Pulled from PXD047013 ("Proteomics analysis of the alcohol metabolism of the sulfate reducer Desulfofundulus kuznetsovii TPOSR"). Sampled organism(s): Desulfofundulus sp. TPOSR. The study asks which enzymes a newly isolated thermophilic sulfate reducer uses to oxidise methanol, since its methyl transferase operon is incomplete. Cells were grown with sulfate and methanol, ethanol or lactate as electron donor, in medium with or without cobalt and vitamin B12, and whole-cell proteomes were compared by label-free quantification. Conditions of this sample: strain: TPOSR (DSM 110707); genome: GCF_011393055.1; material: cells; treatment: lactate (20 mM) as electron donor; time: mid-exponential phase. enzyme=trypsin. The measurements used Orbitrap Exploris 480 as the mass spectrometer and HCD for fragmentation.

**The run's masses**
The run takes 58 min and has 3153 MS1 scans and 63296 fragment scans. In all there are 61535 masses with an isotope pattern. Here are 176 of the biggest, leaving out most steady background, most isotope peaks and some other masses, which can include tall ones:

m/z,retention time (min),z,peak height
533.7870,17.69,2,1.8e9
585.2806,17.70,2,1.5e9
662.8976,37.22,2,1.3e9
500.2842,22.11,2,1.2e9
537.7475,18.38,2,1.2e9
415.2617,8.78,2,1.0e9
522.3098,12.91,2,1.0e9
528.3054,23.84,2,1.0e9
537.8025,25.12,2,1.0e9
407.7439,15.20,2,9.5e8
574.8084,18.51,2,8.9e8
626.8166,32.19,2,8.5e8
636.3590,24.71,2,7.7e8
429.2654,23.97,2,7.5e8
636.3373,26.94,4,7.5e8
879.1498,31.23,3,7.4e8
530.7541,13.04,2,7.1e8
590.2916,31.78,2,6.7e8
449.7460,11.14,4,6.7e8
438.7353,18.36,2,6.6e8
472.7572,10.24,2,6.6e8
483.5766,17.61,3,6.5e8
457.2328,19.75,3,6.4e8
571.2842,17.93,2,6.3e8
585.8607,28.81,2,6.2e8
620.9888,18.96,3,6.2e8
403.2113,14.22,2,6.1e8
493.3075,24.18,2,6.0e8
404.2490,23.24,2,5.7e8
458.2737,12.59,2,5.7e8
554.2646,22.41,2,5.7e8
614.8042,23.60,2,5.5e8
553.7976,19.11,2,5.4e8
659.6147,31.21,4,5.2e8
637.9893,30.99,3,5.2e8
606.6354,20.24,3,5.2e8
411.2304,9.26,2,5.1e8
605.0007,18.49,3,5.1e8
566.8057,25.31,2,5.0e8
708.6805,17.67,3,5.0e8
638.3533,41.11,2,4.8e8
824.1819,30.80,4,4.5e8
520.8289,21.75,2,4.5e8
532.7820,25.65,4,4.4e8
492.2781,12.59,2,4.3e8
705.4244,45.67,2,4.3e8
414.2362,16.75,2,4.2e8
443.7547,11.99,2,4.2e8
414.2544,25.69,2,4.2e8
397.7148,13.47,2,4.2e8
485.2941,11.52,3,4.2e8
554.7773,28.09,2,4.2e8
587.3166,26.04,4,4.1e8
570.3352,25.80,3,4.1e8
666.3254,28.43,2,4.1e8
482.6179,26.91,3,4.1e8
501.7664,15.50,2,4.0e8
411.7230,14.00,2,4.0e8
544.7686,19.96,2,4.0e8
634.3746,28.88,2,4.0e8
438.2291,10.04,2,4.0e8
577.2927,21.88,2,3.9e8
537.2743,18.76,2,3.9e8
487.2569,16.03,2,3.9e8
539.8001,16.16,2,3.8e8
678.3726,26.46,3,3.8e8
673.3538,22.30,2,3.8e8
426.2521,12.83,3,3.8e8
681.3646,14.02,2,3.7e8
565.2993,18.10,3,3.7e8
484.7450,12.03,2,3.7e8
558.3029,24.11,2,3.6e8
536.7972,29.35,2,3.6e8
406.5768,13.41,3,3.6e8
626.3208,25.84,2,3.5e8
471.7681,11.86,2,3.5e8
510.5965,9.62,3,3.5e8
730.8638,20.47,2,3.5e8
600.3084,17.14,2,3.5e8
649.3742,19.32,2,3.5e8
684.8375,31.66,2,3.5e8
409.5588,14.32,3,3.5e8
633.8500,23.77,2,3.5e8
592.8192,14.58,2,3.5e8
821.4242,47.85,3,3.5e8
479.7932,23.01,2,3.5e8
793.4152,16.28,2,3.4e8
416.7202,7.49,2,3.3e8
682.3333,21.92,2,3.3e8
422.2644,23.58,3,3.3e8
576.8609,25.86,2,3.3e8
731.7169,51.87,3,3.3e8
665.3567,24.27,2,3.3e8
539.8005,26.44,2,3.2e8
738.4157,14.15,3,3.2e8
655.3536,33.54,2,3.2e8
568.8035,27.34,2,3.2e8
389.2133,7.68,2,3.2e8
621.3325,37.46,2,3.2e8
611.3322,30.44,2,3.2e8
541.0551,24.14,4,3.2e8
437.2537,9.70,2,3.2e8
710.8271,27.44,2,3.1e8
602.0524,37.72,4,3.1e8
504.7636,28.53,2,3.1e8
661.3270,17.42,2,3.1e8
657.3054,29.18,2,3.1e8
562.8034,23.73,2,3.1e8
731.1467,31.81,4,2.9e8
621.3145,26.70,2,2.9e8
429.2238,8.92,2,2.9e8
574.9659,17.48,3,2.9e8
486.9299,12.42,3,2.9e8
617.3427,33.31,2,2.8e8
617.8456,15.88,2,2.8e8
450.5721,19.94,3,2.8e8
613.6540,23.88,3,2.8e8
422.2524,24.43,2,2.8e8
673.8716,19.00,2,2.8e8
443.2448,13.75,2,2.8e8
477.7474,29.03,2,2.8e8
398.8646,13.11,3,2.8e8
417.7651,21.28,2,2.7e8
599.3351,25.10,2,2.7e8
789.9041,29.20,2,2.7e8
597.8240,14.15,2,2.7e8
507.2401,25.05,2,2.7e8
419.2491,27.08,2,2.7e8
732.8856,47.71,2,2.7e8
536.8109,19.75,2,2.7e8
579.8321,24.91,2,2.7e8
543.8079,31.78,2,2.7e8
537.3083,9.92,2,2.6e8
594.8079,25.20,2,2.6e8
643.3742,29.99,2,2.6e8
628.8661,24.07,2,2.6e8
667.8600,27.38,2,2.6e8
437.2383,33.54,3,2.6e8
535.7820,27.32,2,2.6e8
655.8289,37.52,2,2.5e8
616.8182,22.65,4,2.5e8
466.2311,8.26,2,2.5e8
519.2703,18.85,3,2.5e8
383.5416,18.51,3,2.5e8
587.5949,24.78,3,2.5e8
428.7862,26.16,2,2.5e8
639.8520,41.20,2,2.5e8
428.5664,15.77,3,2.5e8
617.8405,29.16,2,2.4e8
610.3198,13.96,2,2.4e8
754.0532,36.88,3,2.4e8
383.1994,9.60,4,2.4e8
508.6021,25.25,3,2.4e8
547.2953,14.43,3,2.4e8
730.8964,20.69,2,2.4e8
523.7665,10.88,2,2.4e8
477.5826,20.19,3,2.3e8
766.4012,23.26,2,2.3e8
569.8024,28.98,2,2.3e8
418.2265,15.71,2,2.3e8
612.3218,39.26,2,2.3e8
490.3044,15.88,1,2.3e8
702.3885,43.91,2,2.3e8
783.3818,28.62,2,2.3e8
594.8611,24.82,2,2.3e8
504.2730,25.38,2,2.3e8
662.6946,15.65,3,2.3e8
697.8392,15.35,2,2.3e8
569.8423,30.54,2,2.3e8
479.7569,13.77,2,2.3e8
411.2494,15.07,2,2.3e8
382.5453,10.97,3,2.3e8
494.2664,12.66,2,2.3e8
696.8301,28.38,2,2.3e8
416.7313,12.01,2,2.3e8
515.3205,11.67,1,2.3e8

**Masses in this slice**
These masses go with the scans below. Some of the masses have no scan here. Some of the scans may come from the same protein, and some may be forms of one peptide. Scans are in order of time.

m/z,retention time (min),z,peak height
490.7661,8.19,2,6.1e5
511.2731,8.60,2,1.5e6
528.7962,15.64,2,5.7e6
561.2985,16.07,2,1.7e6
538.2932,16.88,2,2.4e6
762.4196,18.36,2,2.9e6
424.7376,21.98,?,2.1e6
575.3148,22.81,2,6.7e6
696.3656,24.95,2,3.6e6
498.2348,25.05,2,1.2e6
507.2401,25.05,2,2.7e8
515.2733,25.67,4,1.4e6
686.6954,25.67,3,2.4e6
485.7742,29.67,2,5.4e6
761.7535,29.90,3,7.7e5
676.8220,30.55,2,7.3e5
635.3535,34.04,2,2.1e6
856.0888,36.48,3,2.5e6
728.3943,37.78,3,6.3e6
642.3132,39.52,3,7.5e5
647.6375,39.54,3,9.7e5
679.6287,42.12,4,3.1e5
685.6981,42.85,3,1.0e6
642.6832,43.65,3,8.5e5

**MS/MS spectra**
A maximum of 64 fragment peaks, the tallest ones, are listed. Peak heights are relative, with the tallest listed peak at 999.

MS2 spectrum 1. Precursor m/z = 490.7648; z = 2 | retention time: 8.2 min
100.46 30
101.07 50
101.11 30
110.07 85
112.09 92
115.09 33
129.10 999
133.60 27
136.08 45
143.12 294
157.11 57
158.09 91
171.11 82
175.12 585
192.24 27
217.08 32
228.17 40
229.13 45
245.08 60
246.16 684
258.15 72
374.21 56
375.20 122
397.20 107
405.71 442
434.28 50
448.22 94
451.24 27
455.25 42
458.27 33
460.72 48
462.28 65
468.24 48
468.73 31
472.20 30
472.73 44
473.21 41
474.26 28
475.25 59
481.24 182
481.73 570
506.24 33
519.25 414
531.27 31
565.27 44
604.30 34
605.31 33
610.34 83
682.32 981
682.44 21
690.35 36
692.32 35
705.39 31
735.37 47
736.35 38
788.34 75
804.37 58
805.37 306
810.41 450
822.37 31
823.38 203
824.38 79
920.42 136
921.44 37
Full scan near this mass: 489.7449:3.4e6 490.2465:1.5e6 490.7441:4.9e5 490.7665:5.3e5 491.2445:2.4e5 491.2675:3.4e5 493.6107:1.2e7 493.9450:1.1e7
Peak assignments:
m/z 175.12: y1
m/z 246.16: y2
m/z 448.22: y4
m/z 519.25: y5
m/z 682.32: y6
m/z 810.41: y7
m/z 405.71: y7²⁺
m/z 455.25: y8²⁺
m/z 171.11: b2
m/z 462.28: b4
m/z 735.37: b7
m/z 157.11: y1-H2O
m/z 158.09: y1-NH3
m/z 229.13: y2-NH3
m/z 397.20: y7-NH3²⁺
m/z 143.12: a2
m/z 434.28: a4
m/z 228.17: int. VK
m/z 101.11: K immonium
m/z 112.09: R-NH3 immonium
m/z 136.08: Y immonium
Sequence: AVKYASDAR
Conf.: 0.99
Protein: Glutamate synthase domain-containing protein 2 (SAMN02745219_02632, A0A1M6JKA8, Desulfofundulus thermosubterraneus)

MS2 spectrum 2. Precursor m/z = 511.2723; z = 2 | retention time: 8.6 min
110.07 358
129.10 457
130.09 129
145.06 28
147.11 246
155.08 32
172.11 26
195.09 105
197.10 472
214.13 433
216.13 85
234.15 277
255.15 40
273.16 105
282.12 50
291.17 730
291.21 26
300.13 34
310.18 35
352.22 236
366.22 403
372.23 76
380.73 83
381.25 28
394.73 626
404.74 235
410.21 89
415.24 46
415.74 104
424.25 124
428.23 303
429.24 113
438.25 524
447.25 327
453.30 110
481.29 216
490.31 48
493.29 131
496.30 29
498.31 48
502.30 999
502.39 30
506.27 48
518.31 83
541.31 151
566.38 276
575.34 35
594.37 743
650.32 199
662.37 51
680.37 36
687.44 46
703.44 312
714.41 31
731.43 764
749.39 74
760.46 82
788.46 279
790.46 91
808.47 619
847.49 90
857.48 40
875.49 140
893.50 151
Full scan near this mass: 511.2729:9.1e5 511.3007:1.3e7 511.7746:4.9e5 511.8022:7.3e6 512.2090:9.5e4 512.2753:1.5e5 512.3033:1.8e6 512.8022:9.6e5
Peak assignments:
m/z 147.11: y1
m/z 310.18: y2
m/z 650.32: y5
m/z 749.39: y6
m/z 145.06: b2
m/z 273.16: b3
m/z 372.23: b4
m/z 129.10: y1-H2O
m/z 130.09: y1-NH3
m/z 255.15: b3-H2O
Sequence: SGKVPNEYK
Conf.: 0.90
Protein: Glutamate synthase domain-containing protein 2 (SAMN02745219_02632, A0A1M6JKA8, Desulfofundulus thermosubterraneus)

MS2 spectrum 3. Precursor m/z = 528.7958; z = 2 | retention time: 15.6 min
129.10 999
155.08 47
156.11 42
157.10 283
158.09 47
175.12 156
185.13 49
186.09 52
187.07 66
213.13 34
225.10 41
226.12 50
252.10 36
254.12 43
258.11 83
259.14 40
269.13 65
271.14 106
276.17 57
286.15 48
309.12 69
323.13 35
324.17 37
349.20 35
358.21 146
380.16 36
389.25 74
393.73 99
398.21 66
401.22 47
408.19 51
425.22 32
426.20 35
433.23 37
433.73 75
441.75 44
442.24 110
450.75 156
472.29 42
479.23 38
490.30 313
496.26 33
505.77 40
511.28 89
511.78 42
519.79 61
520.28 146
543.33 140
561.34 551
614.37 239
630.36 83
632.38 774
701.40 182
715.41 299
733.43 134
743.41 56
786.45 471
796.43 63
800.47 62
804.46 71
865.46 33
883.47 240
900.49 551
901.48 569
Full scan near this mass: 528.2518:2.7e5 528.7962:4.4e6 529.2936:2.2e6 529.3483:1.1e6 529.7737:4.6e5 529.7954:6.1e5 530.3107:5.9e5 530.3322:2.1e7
Peak assignments:
m/z 175.12: y1
m/z 276.17: y2
m/z 389.25: y3
m/z 490.30: y4
m/z 561.34: y5
m/z 632.38: y6
m/z 715.41: y7
m/z 358.21: y7²⁺
m/z 786.45: y8
m/z 393.73: y8²⁺
m/z 900.49: y9
m/z 450.75: y9²⁺
m/z 157.10: b2
m/z 271.14: b3
m/z 425.22: b5
m/z 496.26: b6
m/z 158.09: y1-NH3
m/z 259.14: y2-NH3
m/z 472.29: y4-H2O
m/z 543.33: y5-H2O
m/z 614.37: y6-H2O
m/z 349.20: y7-H2O²⁺
m/z 883.47: y9-NH3
m/z 441.75: y9-H2O²⁺
m/z 442.24: y9-NH3²⁺
m/z 254.12: b3-NH3
m/z 324.17: b4-H2O
m/z 408.19: b5-NH3
m/z 479.23: b6-NH3
m/z 129.10: a2
m/z 519.79: p-H2O²⁺
m/z 520.28: p-NH3²⁺
m/z 155.08: int. AT[Dehydrated]
m/z 186.09: int. NA
m/z 226.12: int. AT[Dehydrated]A
m/z 269.13: int. NAT[Dehydrated]
Sequence: GVNAT[Dehydrated]AATLTR
Conf.: 0.80
Protein: Glutamate synthase domain-containing protein 2 (SAMN02745219_02632, A0A1M6JKA8, Desulfofundulus thermosubterraneus), if the peptide is right

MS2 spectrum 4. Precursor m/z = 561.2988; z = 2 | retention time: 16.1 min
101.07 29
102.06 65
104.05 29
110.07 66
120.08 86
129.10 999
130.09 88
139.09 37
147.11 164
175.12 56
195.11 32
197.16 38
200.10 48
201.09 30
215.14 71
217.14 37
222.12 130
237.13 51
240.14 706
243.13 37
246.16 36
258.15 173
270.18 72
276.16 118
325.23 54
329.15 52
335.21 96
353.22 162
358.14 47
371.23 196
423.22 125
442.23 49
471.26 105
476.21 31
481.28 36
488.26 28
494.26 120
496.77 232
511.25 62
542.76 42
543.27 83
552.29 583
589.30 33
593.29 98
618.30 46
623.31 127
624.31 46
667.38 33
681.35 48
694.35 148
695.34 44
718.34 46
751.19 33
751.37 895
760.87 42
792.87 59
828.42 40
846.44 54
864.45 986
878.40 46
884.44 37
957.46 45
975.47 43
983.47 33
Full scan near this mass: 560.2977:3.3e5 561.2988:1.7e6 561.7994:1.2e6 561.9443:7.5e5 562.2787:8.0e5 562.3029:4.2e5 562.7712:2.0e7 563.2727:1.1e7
Peak assignments:
m/z 147.11: y1
m/z 276.16: y2
m/z 423.22: y3
m/z 494.26: y4
m/z 623.31: y5
m/z 694.35: y6
m/z 751.37: y7
m/z 864.45: y8
m/z 496.77: y9²⁺
m/z 258.15: b2
m/z 371.23: b3
m/z 846.44: b8
m/z 975.47: b9
m/z 129.10: y1-H2O
m/z 130.09: y1-NH3
m/z 488.26: y9-NH3²⁺
m/z 240.14: b2-H2O
m/z 353.22: b3-H2O
m/z 481.28: b5-H2O
m/z 681.35: b7-H2O
m/z 828.42: b8-H2O
m/z 957.46: b9-H2O
m/z 102.06: a1
m/z 552.29: p-H2O²⁺
m/z 201.09: int. AE
m/z 329.15: int. GAEA
m/z 120.08: F immonium
Sequence: EKLGAEAFEK
Conf.: 0.99
Protein: Glutamate synthase domain-containing protein 2 (SAMN02745219_02632, A0A1M6JKA8, Desulfofundulus thermosubterraneus)

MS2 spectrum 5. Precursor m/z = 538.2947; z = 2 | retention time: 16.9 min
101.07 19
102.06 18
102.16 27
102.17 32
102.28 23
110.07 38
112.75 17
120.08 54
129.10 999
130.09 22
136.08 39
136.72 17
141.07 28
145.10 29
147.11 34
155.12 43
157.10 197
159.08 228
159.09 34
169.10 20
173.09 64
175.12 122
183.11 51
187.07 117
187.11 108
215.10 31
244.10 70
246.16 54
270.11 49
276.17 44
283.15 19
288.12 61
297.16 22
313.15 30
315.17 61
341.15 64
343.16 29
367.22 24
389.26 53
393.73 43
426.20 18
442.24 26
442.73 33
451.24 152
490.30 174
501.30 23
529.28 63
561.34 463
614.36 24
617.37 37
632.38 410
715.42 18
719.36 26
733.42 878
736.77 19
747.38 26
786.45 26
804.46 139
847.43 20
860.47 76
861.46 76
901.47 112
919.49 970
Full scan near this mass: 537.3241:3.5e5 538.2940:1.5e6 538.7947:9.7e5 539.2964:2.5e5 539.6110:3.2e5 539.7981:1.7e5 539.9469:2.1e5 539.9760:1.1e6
Peak assignments:
m/z 175.12: y1
m/z 276.17: y2
m/z 389.26: y3
m/z 490.30: y4
m/z 561.34: y5
m/z 632.38: y6
m/z 733.42: y7
m/z 367.22: y7²⁺
m/z 804.46: y8
m/z 919.49: y9
m/z 157.10: b2
m/z 343.16: b4
m/z 901.47: b10
m/z 614.36: y6-H2O
m/z 715.42: y7-H2O
m/z 786.45: y8-H2O
m/z 393.73: y8-H2O²⁺
m/z 451.24: y9-H2O²⁺
m/z 426.20: b5-H2O
m/z 129.10: a2
m/z 315.17: a4
m/z 529.28: p-H2O²⁺
m/z 145.10: int. AT-CO
m/z 159.08: int. N[Deamidated]A-CO
m/z 173.09: int. AT
m/z 187.07: int. N[Deamidated]A
m/z 187.11: int. VN[Deamidated]-CO
m/z 215.10: int. VN[Deamidated]
m/z 270.11: int. N[Deamidated]AT-H2O
m/z 288.12: int. N[Deamidated]AT
Sequence: GVN[Deamidated]ATAATLTR
Conf.: 0.99
Protein: Glutamate synthase domain-containing protein 2 (SAMN02745219_02632, A0A1M6JKA8, Desulfofundulus thermosubterraneus)

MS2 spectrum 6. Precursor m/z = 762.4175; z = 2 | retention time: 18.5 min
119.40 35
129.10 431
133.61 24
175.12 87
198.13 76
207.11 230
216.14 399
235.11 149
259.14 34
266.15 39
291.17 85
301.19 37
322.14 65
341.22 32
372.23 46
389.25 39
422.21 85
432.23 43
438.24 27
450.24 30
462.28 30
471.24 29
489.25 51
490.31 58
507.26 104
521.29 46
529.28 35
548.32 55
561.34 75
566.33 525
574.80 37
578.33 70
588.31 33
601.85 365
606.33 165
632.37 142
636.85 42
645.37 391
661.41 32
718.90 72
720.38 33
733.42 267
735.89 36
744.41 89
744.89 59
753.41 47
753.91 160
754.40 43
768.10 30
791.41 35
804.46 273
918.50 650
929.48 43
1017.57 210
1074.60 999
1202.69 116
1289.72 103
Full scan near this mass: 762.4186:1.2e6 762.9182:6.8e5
Compared with scan 5, this peptide measures about 448.25 Da heavier. Shared peaks include that scan's y1, y3, y4, y5, y6, y7 and y8. Shifted by that mass: that scan's b4 to 791.41 (b8 here).
Peak assignments:
m/z 175.12: y1
m/z 389.25: y3
m/z 490.31: y4
m/z 561.34: y5
m/z 632.37: y6
m/z 733.42: y7
m/z 804.46: y8
m/z 918.50: y9
m/z 1017.57: y10
m/z 1074.60: y11
m/z 1202.69: y12
m/z 601.85: y12²⁺
m/z 1289.72: y13
m/z 645.37: y13²⁺
m/z 718.90: y14²⁺
m/z 235.11: b2
m/z 322.14: b3
m/z 450.24: b4
m/z 507.26: b5
m/z 606.33: b6
m/z 791.41: b8
m/z 259.14: y2-NH3
m/z 372.23: y3-NH3
m/z 529.28: y11-NH3²⁺
m/z 636.85: y13-NH3²⁺
m/z 432.23: b4-H2O
m/z 489.25: b5-H2O
m/z 588.31: b6-H2O
m/z 207.11: a2
m/z 578.33: a6
m/z 753.41: p-H2O²⁺
m/z 753.91: p-NH3²⁺
m/z 198.13: int. SK-H2O
m/z 216.14: int. SK
Sequence: SFSKGVNATAATLTR
Conf.: 0.99
Protein: Glutamate synthase domain-containing protein 2 (SAMN02745219_02632, A0A1M6JKA8, Desulfofundulus thermosubterraneus)

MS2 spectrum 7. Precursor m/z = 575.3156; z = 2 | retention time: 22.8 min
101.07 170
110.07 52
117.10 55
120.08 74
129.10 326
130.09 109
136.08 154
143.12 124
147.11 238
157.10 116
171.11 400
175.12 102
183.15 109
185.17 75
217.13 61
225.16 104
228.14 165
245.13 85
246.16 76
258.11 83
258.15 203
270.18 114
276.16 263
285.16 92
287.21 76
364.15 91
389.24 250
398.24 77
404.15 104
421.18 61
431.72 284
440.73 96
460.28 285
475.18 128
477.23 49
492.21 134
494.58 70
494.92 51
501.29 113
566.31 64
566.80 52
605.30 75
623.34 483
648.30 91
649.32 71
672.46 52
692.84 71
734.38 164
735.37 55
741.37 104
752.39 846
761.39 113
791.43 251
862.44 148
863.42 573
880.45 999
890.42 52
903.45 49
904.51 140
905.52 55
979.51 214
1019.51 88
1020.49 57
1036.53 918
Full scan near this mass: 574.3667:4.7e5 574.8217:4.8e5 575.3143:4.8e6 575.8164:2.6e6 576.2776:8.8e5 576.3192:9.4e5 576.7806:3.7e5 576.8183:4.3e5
Peak assignments:
m/z 147.11: y1
m/z 276.16: y2
m/z 389.24: y3
m/z 460.28: y4
m/z 623.34: y5
m/z 752.39: y6
m/z 880.45: y7
m/z 440.73: y7²⁺
m/z 979.51: y8
m/z 1036.53: y9
m/z 171.11: b2
m/z 270.18: b3
m/z 398.24: b4
m/z 761.39: b7
m/z 129.10: y1-H2O
m/z 130.09: y1-NH3
m/z 258.15: y2-H2O
m/z 734.38: y6-H2O
m/z 862.44: y7-H2O
m/z 863.42: y7-NH3
m/z 431.72: y7-H2O²⁺
m/z 1019.51: y9-NH3
m/z 143.12: a2
m/z 566.31: p-H2O²⁺
m/z 566.80: p-NH3²⁺
m/z 157.10: int. GV
m/z 228.14: int. VQ
m/z 258.11: int. QE
m/z 285.16: int. GVQ
m/z 364.15: int. EYA
m/z 421.18: int. QEY
m/z 477.23: int. EYAI
m/z 492.21: int. QEYA
m/z 101.07: Q immonium
m/z 136.08: Y immonium
Sequence: LGVQEYAIEK
Conf.: 0.99
Protein: Glutamate synthase domain-containing protein 2 (SAMN02745219_02632, A0A1M6JKA8, Desulfofundulus thermosubterraneus)

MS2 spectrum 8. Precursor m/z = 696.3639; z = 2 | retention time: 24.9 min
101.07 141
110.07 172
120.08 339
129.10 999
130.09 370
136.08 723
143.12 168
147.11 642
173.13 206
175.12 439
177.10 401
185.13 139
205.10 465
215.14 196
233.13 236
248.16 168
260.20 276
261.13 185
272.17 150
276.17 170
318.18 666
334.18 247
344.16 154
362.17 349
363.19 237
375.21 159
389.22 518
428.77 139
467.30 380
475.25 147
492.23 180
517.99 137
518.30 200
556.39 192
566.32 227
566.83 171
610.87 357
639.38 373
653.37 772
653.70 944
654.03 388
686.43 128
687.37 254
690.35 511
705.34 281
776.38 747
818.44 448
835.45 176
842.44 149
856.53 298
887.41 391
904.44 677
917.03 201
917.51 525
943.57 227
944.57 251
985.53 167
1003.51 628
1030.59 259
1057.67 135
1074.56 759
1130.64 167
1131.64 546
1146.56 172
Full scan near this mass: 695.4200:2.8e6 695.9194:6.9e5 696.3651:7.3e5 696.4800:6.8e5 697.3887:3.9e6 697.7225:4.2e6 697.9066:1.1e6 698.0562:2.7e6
Peak assignments:
m/z 147.11: y1
m/z 248.16: y2
m/z 363.19: y3
m/z 492.23: y4
m/z 705.34: y6
m/z 776.38: y7
m/z 904.44: y8
m/z 1003.51: y9
m/z 1074.56: y10
m/z 205.10: b2
m/z 318.18: b3
m/z 389.22: b4
m/z 129.10: y1-H2O
m/z 130.09: y1-NH3
m/z 887.41: y8-NH3
m/z 177.10: a2
m/z 101.07: Q immonium
m/z 120.08: F immonium
Sequence: GFIAVQANVEDTK
Conf.: 0.99
Protein: Glutamate synthase domain-containing protein 2 (SAMN02745219_02632, A0A1M6JKA8, Desulfofundulus thermosubterraneus)

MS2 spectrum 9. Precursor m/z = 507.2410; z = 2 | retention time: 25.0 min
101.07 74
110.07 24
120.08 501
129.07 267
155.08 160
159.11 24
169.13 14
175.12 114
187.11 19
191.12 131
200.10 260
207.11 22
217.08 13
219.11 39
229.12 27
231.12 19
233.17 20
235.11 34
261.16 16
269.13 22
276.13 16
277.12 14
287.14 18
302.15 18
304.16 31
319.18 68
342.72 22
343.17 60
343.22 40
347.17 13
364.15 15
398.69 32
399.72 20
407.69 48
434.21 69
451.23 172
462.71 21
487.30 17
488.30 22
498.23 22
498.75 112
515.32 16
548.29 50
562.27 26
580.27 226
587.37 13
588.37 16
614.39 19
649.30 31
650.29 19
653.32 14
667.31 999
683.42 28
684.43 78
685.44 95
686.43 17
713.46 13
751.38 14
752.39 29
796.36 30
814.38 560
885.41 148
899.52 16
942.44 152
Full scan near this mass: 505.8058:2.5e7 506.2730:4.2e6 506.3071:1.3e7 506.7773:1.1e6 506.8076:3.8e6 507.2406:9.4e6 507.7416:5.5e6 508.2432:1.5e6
Peak assignments:
m/z 175.12: y1
m/z 304.16: y2
m/z 451.23: y3
m/z 580.27: y4
m/z 667.31: y5
m/z 814.38: y6
m/z 407.69: y6²⁺
m/z 885.41: y7
m/z 942.44: y8
m/z 129.07: b2
m/z 200.10: b3
m/z 347.17: b4
m/z 434.21: b5
m/z 287.14: y2-NH3
m/z 562.27: y4-H2O
m/z 649.30: y5-H2O
m/z 650.29: y5-NH3
m/z 796.36: y6-H2O
m/z 398.69: y6-H2O²⁺
m/z 462.71: y8-H2O²⁺
m/z 101.07: a2
m/z 319.18: a4
m/z 498.23: p-H2O²⁺
m/z 191.12: int. AF-CO
m/z 207.11: int. FS-CO
m/z 217.08: int. SE
m/z 219.11: int. AF
m/z 235.11: int. FS
m/z 276.13: int. GAF
m/z 277.12: int. EF
m/z 364.15: int. FSE
m/z 120.08: F immonium
Sequence: AGAFSEFER
Conf.: 0.99
Protein: Glutamate synthase domain-containing protein 2 (SAMN02745219_02632, A0A1M6JKA8, Desulfofundulus thermosubterraneus)

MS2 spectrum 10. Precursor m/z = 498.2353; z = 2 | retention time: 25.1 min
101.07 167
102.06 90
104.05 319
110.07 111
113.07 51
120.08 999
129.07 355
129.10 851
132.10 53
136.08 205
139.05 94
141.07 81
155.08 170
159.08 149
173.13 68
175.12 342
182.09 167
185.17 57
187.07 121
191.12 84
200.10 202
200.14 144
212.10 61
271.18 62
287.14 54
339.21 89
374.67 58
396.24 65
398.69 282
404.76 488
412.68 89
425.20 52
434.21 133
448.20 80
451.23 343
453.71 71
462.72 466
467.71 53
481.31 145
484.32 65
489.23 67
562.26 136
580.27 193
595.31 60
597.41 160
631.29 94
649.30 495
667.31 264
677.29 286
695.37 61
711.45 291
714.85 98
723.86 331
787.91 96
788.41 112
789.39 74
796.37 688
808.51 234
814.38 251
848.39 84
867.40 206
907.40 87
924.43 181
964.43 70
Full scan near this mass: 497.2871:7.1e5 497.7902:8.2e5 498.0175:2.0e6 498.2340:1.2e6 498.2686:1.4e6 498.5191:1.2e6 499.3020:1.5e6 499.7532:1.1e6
Peak assignments: none
Sequence: unidentified

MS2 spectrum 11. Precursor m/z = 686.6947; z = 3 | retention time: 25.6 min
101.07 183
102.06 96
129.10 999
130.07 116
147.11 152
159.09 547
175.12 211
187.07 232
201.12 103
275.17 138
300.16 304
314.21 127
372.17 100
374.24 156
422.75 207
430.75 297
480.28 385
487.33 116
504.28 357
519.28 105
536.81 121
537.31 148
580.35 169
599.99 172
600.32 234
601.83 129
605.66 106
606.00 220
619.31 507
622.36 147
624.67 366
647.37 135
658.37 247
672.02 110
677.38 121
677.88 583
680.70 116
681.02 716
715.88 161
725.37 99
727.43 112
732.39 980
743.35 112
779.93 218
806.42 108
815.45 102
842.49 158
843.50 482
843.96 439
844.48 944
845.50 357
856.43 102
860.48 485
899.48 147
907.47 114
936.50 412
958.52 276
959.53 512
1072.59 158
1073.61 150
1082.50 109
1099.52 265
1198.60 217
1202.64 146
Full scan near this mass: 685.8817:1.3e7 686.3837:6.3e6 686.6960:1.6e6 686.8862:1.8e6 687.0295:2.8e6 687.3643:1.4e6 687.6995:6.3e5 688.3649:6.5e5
Peak assignments:
m/z 175.12: y1
m/z 504.28: y4
m/z 619.31: y5
m/z 732.39: y6
m/z 860.48: y7
m/z 430.75: y7²⁺
m/z 480.28: y8²⁺
m/z 1202.64: y11
m/z 601.83: y11²⁺
m/z 658.37: y12²⁺
m/z 715.88: y13²⁺
m/z 779.93: y14²⁺
m/z 815.45: y15²⁺
m/z 843.96: y16²⁺
m/z 605.66: y17³⁺
m/z 936.50: y18²⁺
m/z 624.67: y18³⁺
m/z 372.17: b3
m/z 743.35: b7
m/z 856.43: b8
m/z 1099.52: b11
m/z 1198.60: b12
m/z 899.48: y17-NH3²⁺
m/z 1082.50: b11-NH3
m/z 680.70: p-H2O³⁺
m/z 681.02: p-NH3³⁺
m/z 187.07: int. GE
m/z 201.12: int. SL
m/z 101.07: Q immonium
m/z 102.06: E immonium
m/z 159.09: W immonium
m/z 606.00: y17³⁺ iso1
Sequence: WGQGAKDIGGEVKLDSLER
Conf.: 0.99
Protein: Glutamate synthase domain-containing protein 2 (SAMN02745219_02632, A0A1M6JKA8, Desulfofundulus thermosubterraneus)

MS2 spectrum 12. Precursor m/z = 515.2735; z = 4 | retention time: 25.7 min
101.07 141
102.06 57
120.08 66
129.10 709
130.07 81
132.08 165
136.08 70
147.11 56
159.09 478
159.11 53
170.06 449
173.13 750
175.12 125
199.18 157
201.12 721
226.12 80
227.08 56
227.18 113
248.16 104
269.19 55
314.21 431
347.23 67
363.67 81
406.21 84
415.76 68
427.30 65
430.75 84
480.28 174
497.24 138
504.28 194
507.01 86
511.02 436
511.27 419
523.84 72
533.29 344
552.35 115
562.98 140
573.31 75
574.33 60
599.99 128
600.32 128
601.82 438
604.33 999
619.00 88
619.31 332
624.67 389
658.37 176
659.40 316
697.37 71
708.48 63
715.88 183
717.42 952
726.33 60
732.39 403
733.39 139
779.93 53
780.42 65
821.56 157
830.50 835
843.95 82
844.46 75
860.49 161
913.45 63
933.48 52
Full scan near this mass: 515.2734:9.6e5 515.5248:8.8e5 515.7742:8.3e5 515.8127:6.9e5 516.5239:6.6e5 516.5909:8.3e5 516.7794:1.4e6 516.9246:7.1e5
Same neutral mass as scan 11, in a different charge state and at about the same time. Recurring here: that scan's y7²⁺, y8²⁺, y11²⁺, y12²⁺, y13²⁺, y14²⁺, y16²⁺ and y18³⁺.
Peak assignments:
m/z 175.12: y1
m/z 504.28: y4
m/z 619.31: y5
m/z 732.39: y6
m/z 860.49: y7
m/z 430.75: y7²⁺
m/z 480.28: y8²⁺
m/z 573.31: y10²⁺
m/z 601.82: y11²⁺
m/z 658.37: y12²⁺
m/z 715.88: y13²⁺
m/z 779.93: y14²⁺
m/z 843.95: y16²⁺
m/z 562.98: y16³⁺
m/z 624.67: y18³⁺
m/z 913.45: b9
m/z 726.33: b7-NH3
m/z 363.67: b7-NH3²⁺
m/z 933.48: b18-H2O²⁺
m/z 511.02: p-NH3⁴⁺
m/z 101.07: Q immonium
m/z 102.06: E immonium
m/z 159.09: W immonium
m/z 511.27: p-NH3⁴⁺ iso1
m/z 780.42: y14²⁺ iso1
Sequence: WGQGAKDIGGEVKLDSLER
Conf.: 0.99
Protein: Glutamate synthase domain-containing protein 2 (SAMN02745219_02632, A0A1M6JKA8, Desulfofundulus thermosubterraneus)
Further peaks fit a co-eluting peptide: SLLLAGEVTK, 2+, precursor 515.81. Ions: y1 147.11, b2 201.12, y2 248.16, b3 314.21, y3 347.23, b4 427.30, y5 533.29, y6 604.33, y7 717.42, y8 830.50

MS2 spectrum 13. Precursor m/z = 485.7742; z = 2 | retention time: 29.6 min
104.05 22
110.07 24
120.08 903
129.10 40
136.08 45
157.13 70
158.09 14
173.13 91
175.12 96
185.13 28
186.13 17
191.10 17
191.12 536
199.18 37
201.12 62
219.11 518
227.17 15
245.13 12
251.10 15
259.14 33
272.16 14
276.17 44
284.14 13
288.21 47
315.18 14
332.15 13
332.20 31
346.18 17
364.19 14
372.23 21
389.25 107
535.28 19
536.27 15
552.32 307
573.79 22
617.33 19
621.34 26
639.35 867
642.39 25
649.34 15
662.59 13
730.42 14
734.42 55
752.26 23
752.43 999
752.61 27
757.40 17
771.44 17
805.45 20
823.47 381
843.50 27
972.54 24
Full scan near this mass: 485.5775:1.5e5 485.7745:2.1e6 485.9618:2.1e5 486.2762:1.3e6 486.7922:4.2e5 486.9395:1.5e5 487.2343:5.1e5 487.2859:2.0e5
Peak assignments:
m/z 175.12: y1
m/z 276.17: y2
m/z 389.25: y3
m/z 552.32: y4
m/z 639.35: y5
m/z 752.43: y6
m/z 823.47: y7
m/z 219.11: b2
m/z 332.20: b3
m/z 158.09: y1-NH3
m/z 259.14: y2-NH3
m/z 372.23: y3-NH3
m/z 621.34: y5-H2O
m/z 734.42: y6-H2O
m/z 191.12: a2
m/z 157.13: int. AL-CO
m/z 173.13: int. LS-CO
m/z 185.13: int. AL
m/z 201.12: int. LS
m/z 251.10: int. SY
m/z 272.16: int. ALS
m/z 120.08: F immonium
m/z 136.08: Y immonium
Sequence: FALSYITR
Conf.: 0.99
Protein: Glutamate synthase domain-containing protein 2 (SAMN02745219_02632, A0A1M6JKA8, Desulfofundulus thermosubterraneus)

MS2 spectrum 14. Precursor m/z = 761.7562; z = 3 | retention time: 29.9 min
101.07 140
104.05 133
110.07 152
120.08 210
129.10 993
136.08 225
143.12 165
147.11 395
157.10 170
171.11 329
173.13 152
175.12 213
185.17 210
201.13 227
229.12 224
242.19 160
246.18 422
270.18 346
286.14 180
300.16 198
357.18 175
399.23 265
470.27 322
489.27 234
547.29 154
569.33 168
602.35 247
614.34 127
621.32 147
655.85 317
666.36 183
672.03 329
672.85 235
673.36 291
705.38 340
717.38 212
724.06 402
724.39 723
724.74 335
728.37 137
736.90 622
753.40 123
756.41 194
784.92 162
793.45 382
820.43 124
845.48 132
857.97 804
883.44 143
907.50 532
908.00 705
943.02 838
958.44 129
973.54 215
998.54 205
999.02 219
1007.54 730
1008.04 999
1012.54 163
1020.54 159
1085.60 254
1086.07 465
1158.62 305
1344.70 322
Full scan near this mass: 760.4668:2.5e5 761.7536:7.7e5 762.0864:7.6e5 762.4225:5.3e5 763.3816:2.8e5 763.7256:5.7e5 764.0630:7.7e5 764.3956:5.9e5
Peak assignments:
m/z 147.11: y1
m/z 246.18: y2
m/z 489.27: y5
m/z 602.35: y6
m/z 717.38: y7
m/z 845.48: y8
m/z 973.54: y10
m/z 1158.62: y12
m/z 1344.70: y13
m/z 672.85: y13²⁺
m/z 736.90: y14²⁺
m/z 793.45: y15²⁺
m/z 857.97: y16²⁺
m/z 907.50: y17²⁺
m/z 943.02: y18²⁺
m/z 1007.54: y19²⁺
m/z 672.03: y19³⁺
m/z 724.06: y21³⁺
m/z 171.11: b2
m/z 270.18: b3
m/z 399.23: b4
m/z 470.27: b5
m/z 569.33: b6
m/z 129.10: y1-H2O
m/z 998.54: y19-H2O²⁺
m/z 999.02: y19-NH3²⁺
m/z 143.12: a2
m/z 242.19: a3
m/z 157.10: int. GV
m/z 201.13: int. VE-CO
m/z 229.12: int. VE
m/z 286.14: int. GVE
m/z 300.16: int. VEA
m/z 357.18: int. GVEA
m/z 101.07: Q immonium
m/z 673.36: y13²⁺ iso1
m/z 724.39: y21³⁺ iso1
m/z 908.00: y17²⁺ iso1
m/z 1008.04: y19²⁺ iso1
Sequence: LGVEAVELKWGQGAKDIGGEVK
Conf.: 0.99
Protein: Glutamate synthase domain-containing protein 2 (SAMN02745219_02632, A0A1M6JKA8, Desulfofundulus thermosubterraneus)

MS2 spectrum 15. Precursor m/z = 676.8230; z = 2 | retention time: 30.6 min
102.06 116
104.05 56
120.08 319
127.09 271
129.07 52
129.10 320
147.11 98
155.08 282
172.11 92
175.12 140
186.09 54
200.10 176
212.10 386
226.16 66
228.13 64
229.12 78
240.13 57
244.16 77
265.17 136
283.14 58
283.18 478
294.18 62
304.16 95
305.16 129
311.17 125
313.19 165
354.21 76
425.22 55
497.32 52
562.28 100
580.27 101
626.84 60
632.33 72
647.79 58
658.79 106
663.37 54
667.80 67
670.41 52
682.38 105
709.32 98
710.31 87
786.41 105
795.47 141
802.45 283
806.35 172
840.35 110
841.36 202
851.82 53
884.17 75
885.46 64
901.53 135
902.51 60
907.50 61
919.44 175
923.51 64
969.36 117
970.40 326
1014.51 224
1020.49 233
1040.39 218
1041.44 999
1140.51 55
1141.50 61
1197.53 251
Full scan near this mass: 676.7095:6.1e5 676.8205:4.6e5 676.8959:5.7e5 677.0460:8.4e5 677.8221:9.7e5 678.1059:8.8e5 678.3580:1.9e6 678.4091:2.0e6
Peak assignments:
m/z 147.11: y1
m/z 294.18: y2
m/z 425.22: y3
m/z 562.28: y4
m/z 806.35: y6
m/z 919.44: y7
m/z 1020.49: y8
m/z 129.07: b2
m/z 186.09: b3
m/z 129.10: y1-H2O
m/z 1041.44: b10-H2O
m/z 102.06: E immonium
m/z 104.05: M immonium
m/z 120.08: F immonium
Sequence: AGGFTLEDHMFK
Conf.: 0.99
Protein: Glutamate synthase domain-containing protein 2 (SAMN02745219_02632, A0A1M6JKA8, Desulfofundulus thermosubterraneus)

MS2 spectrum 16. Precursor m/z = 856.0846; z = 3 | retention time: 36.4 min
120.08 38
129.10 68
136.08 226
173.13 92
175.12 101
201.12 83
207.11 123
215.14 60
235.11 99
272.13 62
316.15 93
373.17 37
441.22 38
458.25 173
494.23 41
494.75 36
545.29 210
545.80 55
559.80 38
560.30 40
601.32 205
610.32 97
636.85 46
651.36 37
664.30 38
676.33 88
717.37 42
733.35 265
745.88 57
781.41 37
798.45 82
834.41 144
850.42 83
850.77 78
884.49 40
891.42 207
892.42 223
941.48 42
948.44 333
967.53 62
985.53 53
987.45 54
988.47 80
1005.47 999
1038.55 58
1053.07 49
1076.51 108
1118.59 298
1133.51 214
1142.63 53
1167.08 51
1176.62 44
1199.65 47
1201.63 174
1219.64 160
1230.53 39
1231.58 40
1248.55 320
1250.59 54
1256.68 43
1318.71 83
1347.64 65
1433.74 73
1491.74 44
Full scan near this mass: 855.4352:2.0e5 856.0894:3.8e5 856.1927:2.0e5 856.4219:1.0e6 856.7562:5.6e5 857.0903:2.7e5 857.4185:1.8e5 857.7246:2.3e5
Peak assignments:
m/z 175.12: y1
m/z 458.25: y3
m/z 545.29: y4
m/z 676.33: y5
m/z 733.35: y6
m/z 834.41: y7
m/z 891.42: y8
m/z 948.44: y9
m/z 1005.47: y10
m/z 1076.51: y11
m/z 1133.51: y12
m/z 1248.55: y13
m/z 1347.64: y14
m/z 235.11: b2
m/z 664.30: b6
m/z 892.42: b8
m/z 1118.59: b10
m/z 559.80: b10²⁺
m/z 1219.64: b11
m/z 610.32: b11²⁺
m/z 1318.71: b12
m/z 1433.74: b13
m/z 717.37: b13²⁺
m/z 745.88: b14²⁺
m/z 781.41: b15²⁺
m/z 441.22: y3-NH3
m/z 987.45: y10-H2O
m/z 494.23: y10-H2O²⁺
m/z 1230.53: y13-H2O
m/z 988.47: b9-NH3
m/z 494.75: b9-NH3²⁺
m/z 1201.63: b11-H2O
m/z 601.32: b11-H2O²⁺
m/z 207.11: a2
m/z 850.42: p-NH3³⁺
m/z 173.13: int. TV-CO
m/z 201.12: int. TV
m/z 215.14: int. LT
m/z 272.13: int. VDG
m/z 316.15: int. TVD
m/z 373.17: int. TVDG
m/z 136.08: Y immonium
m/z 560.30: b10²⁺ iso1
Sequence: YASDARLDLLTVDGAGGGTGMSPWR
Conf.: 0.99
Protein: Glutamate synthase domain-containing protein 2 (SAMN02745219_02632, A0A1M6JKA8, Desulfofundulus thermosubterraneus)

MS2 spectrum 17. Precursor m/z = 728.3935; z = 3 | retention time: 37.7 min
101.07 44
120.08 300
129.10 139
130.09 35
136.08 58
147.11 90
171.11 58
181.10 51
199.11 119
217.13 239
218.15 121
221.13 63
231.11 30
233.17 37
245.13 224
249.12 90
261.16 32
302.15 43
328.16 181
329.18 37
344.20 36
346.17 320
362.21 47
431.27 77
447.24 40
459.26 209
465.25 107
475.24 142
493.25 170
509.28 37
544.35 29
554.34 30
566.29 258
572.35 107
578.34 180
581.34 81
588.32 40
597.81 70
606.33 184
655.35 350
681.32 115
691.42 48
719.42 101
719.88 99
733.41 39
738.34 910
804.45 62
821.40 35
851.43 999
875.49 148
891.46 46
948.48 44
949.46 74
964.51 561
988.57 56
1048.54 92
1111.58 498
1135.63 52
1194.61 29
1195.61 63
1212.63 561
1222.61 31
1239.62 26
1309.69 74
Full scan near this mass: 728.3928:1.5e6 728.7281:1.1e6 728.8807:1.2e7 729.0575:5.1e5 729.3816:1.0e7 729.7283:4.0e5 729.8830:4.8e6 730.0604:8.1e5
Peak assignments:
m/z 147.11: y1
m/z 733.41: y6
m/z 804.45: y7
m/z 875.49: y8
m/z 988.57: y9
m/z 1135.63: y10
m/z 821.40: b7
m/z 949.46: b8
m/z 475.24: b8²⁺
m/z 1048.54: b9
m/z 1195.61: b10
m/z 129.10: y1-H2O
m/z 130.09: y1-NH3
m/z 101.07: Q immonium
m/z 120.08: F immonium
m/z 136.08: Y immonium
Sequence: KYGE[Methyl]SLEQVFIAASELKEK
Conf.: 0.20
Close rivals: KYGESLE[Methyl]QVFIAASELKEK - 0.20
Too few site-determining ions to place the modification firmly.
Protein: Glutamate synthase domain-containing protein 2 (SAMN02745219_02632, A0A1M6JKA8, Desulfofundulus thermosubterraneus), if the peptide is right

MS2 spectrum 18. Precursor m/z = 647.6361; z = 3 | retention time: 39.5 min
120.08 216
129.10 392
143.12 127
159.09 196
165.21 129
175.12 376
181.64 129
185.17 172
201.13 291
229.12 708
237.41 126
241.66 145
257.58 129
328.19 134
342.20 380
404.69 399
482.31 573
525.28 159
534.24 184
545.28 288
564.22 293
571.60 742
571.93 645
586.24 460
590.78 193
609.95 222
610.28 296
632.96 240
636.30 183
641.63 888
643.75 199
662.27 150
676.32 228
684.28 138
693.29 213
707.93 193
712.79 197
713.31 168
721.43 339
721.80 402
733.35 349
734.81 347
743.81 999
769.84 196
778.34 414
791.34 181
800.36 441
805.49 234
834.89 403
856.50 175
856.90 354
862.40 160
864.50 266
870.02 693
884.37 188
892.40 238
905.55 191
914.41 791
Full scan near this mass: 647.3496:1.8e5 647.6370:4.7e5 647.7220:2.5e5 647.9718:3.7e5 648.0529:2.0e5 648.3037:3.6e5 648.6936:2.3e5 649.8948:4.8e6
Compared with scan 16, the neutral mass is about 625.35 Da lighter. Shared peaks include scan 16's y1, y4, y5 and y6.
Peak assignments:
m/z 175.12: y1
m/z 545.28: y4
m/z 676.32: y5
m/z 733.35: y6
m/z 643.75: y13²⁺
m/z 693.29: y14²⁺
m/z 743.81: y15²⁺
m/z 800.36: y16²⁺
m/z 856.90: y17²⁺
m/z 571.60: y17³⁺
m/z 914.41: y18²⁺
m/z 229.12: b2
m/z 342.20: b3
m/z 684.28: y14-H2O²⁺
m/z 734.81: y15-H2O²⁺
m/z 791.34: y16-H2O²⁺
m/z 201.13: a2
m/z 641.63: p-H2O³⁺
m/z 159.09: W immonium
Sequence: LDLLTVDGAGGGTGMSPWR + a calcium ion in place of two protons (+37.947 Da) (site open)
Conf.: 0.90
Protein: Glutamate synthase domain-containing protein 2 (SAMN02745219_02632, A0A1M6JKA8, Desulfofundulus thermosubterraneus)

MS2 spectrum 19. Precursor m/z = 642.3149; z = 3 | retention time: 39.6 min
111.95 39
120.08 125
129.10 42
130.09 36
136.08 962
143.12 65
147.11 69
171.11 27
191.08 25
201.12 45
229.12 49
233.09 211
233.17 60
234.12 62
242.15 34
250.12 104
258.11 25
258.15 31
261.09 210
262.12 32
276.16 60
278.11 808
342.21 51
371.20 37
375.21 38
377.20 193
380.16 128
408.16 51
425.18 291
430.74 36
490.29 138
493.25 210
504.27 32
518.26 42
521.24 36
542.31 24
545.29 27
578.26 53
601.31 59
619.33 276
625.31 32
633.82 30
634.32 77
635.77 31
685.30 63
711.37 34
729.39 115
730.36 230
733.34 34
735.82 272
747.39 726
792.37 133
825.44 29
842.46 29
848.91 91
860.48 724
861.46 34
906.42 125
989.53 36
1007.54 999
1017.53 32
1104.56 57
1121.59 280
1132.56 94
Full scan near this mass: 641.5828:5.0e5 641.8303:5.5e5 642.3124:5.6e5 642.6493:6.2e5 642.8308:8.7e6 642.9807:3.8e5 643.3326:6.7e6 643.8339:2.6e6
Peak assignments:
m/z 545.29: y4
m/z 733.34: y6
m/z 635.77: y13²⁺
m/z 685.30: y14²⁺
m/z 735.82: y15²⁺
m/z 792.37: y16²⁺
m/z 848.91: y17²⁺
m/z 906.42: y18²⁺
m/z 229.12: b2
m/z 342.21: b3
m/z 201.12: a2
Sequence: LDLLTVDGAGGGTGMSPWR and a sodium ion in place of a proton (+21.982 Da), position not fixed by the fragments
Conf.: 0.40
Protein: Glutamate synthase domain-containing protein 2 (SAMN02745219_02632, A0A1M6JKA8, Desulfofundulus thermosubterraneus), if the peptide is right

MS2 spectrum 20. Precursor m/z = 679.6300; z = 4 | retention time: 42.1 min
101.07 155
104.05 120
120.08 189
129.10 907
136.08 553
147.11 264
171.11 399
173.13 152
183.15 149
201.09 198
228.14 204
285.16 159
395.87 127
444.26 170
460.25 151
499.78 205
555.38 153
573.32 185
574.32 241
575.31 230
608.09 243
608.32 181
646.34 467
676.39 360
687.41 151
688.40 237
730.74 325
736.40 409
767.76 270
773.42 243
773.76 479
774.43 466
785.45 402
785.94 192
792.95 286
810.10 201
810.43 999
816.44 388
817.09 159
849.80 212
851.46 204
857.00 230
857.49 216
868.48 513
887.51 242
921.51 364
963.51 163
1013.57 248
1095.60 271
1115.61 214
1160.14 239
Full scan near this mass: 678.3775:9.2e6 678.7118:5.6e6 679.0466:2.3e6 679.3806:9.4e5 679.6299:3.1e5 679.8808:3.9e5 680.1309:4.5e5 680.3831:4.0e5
Peak assignments:
m/z 147.11: y1
m/z 460.25: y5
m/z 646.34: y6
m/z 774.43: y7
m/z 887.51: y8
m/z 444.26: y8²⁺
m/z 1115.61: y10
m/z 736.40: y14²⁺
m/z 792.95: y15²⁺
m/z 857.00: y16²⁺
m/z 921.51: y17²⁺
m/z 1013.57: y19²⁺
m/z 773.42: y21³⁺
m/z 171.11: b2
m/z 129.10: y1-H2O
m/z 499.78: y9-H2O²⁺
m/z 285.16: int. GVQ
m/z 101.07: Q immonium
m/z 136.08: Y immonium
m/z 773.76: y21³⁺ iso1
Sequence: LGVQEYAIEKLGVEAVELKWGQGAK
Conf.: 0.99
Protein: Glutamate synthase domain-containing protein 2 (SAMN02745219_02632, A0A1M6JKA8, Desulfofundulus thermosubterraneus)

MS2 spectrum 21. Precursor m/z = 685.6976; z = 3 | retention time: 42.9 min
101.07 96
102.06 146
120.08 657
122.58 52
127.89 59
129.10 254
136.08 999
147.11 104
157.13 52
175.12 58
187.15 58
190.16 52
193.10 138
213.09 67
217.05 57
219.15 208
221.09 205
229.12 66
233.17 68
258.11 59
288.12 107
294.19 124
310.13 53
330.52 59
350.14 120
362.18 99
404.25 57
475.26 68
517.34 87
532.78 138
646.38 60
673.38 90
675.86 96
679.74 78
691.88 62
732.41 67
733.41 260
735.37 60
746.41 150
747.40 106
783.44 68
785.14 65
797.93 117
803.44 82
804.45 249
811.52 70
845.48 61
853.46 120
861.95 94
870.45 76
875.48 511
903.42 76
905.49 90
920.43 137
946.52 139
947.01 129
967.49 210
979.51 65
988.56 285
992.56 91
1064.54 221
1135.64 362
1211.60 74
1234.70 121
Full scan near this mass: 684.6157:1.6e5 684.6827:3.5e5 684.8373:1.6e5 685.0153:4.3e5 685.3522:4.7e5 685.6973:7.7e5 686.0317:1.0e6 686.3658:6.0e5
Peak assignments:
m/z 147.11: y1
m/z 404.25: y3
m/z 517.34: y4
m/z 646.38: y5
m/z 733.41: y6
m/z 804.45: y7
m/z 875.48: y8
m/z 988.56: y9
m/z 1135.64: y10
m/z 1234.70: y11
m/z 746.41: y13²⁺
m/z 946.52: y17²⁺
m/z 221.09: b2
m/z 920.43: b8
m/z 129.10: y1-H2O
m/z 673.38: y12-NH3²⁺
m/z 903.42: b8-NH3
m/z 193.10: a2
m/z 258.11: int. EQ
m/z 288.12: int. GE[Methyl]S
m/z 101.07: Q immonium
m/z 102.06: E immonium
m/z 120.08: F immonium
m/z 136.08: Y immonium
Sequence: YGE[Methyl]SLEQVFIAASELKEK
Conf.: 0.40
Close rivals: YGESLE[Methyl]QVFIAASELKEK - 0.30
Too few site-determining ions to place the modification firmly.
Protein: Glutamate synthase domain-containing protein 2 (SAMN02745219_02632, A0A1M6JKA8, Desulfofundulus thermosubterraneus), if the peptide is right

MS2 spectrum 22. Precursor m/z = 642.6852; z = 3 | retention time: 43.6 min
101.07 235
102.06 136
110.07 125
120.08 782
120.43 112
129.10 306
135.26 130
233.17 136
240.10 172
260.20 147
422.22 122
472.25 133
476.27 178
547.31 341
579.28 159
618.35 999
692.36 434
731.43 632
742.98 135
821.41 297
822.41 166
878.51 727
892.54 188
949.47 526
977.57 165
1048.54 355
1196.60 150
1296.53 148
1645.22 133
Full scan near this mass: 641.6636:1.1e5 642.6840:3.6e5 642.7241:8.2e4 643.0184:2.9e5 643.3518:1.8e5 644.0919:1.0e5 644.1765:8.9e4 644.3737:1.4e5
Peak assignments:
m/z 260.20: y2
m/z 476.27: y4
m/z 547.31: y5
m/z 618.35: y6
m/z 731.43: y7
m/z 878.51: y8
m/z 977.57: y9
m/z 579.28: b5
m/z 692.36: b6
m/z 821.41: b7
m/z 949.47: b8
m/z 1048.54: b9
m/z 129.10: y1-H2O
m/z 101.07: Q immonium
m/z 102.06: E immonium
m/z 120.08: F immonium
Sequence: KYGE[Methyl]SLEQVFIAASELK
Conf.: 0.75
Close rivals: K[Methyl]YGESLEQVFIAASELK - 0.10
Too few site-determining ions to place the modification firmly.
Protein: Glutamate synthase domain-containing protein 2 (SAMN02745219_02632, A0A1M6JKA8, Desulfofundulus thermosubterraneus)

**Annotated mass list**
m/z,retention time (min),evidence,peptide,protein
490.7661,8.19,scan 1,AVKYASDAR,Glutamate synthase domain-containing protein 2 (A0A1M6JKA8)
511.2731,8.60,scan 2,SGKVPNEYK,Glutamate synthase domain-containing protein 2 (A0A1M6JKA8)
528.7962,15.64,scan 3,GVNAT[Dehydrated]AATLTR (uncertain),"Glutamate synthase domain-containing protein 2 (A0A1M6JKA8), if the peptide is right"
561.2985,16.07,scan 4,EKLGAEAFEK,Glutamate synthase domain-containing protein 2 (A0A1M6JKA8)
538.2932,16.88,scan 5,GVN[Deamidated]ATAATLTR,Glutamate synthase domain-containing protein 2 (A0A1M6JKA8)
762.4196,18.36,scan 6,SFSKGVNATAATLTR,Glutamate synthase domain-containing protein 2 (A0A1M6JKA8)
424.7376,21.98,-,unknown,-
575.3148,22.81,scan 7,LGVQEYAIEK,Glutamate synthase domain-containing protein 2 (A0A1M6JKA8)
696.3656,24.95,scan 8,GFIAVQANVEDTK,Glutamate synthase domain-containing protein 2 (A0A1M6JKA8)
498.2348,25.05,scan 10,unknown,-
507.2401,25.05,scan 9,AGAFSEFER,Glutamate synthase domain-containing protein 2 (A0A1M6JKA8)
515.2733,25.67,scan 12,WGQGAKDIGGEVKLDSLER,Glutamate synthase domain-containing protein 2 (A0A1M6JKA8)
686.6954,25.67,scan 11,WGQGAKDIGGEVKLDSLER,Glutamate synthase domain-containing protein 2 (A0A1M6JKA8)
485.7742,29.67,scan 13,FALSYITR,Glutamate synthase domain-containing protein 2 (A0A1M6JKA8)
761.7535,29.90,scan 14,LGVEAVELKWGQGAKDIGGEVK,Glutamate synthase domain-containing protein 2 (A0A1M6JKA8)
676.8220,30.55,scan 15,AGGFTLEDHMFK,Glutamate synthase domain-containing protein 2 (A0A1M6JKA8)
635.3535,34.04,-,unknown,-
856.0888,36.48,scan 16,YASDARLDLLTVDGAGGGTGMSPWR,Glutamate synthase domain-containing protein 2 (A0A1M6JKA8)
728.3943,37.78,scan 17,KYGE[Methyl]SLEQVFIAASELKEK (only a guess),"Glutamate synthase domain-containing protein 2 (A0A1M6JKA8), if the peptide is right"
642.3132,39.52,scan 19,LDLLTVDGAGGGTGMSPWR with a sodium ion in place of a proton (+21.982 Da) (unlocalised) (only a guess),"Glutamate synthase domain-containing protein 2 (A0A1M6JKA8), if the peptide is right"
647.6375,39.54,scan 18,LDLLTVDGAGGGTGMSPWR with a calcium ion in place of two protons (+37.947 Da); the site is not settled,Glutamate synthase domain-containing protein 2 (A0A1M6JKA8)
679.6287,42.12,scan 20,LGVQEYAIEKLGVEAVELKWGQGAK,Glutamate synthase domain-containing protein 2 (A0A1M6JKA8)
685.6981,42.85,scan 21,YGE[Methyl]SLEQVFIAASELKEK (only a guess),"Glutamate synthase domain-containing protein 2 (A0A1M6JKA8), if the peptide is right"
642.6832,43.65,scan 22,KYGE[Methyl]SLEQVFIAASELK (site uncertain),Glutamate synthase domain-containing protein 2 (A0A1M6JKA8)

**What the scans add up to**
- Scans 1, 2, 4, 5, 6, 7, 8, 9, 11, 12, 13, 14, 15, 16, 18, 20 and 22: 16 peptides of Glutamate synthase domain-containing protein 2 (SAMN02745219_02632, A0A1M6JKA8, Desulfofundulus thermosubterraneus). These scans cover residues 2-16, 189-239, 265-273, 315-342, 378-389, 423-458 and 487-494 of its 526 residues. Scans 3, 17, 19 and 21 may belong here too.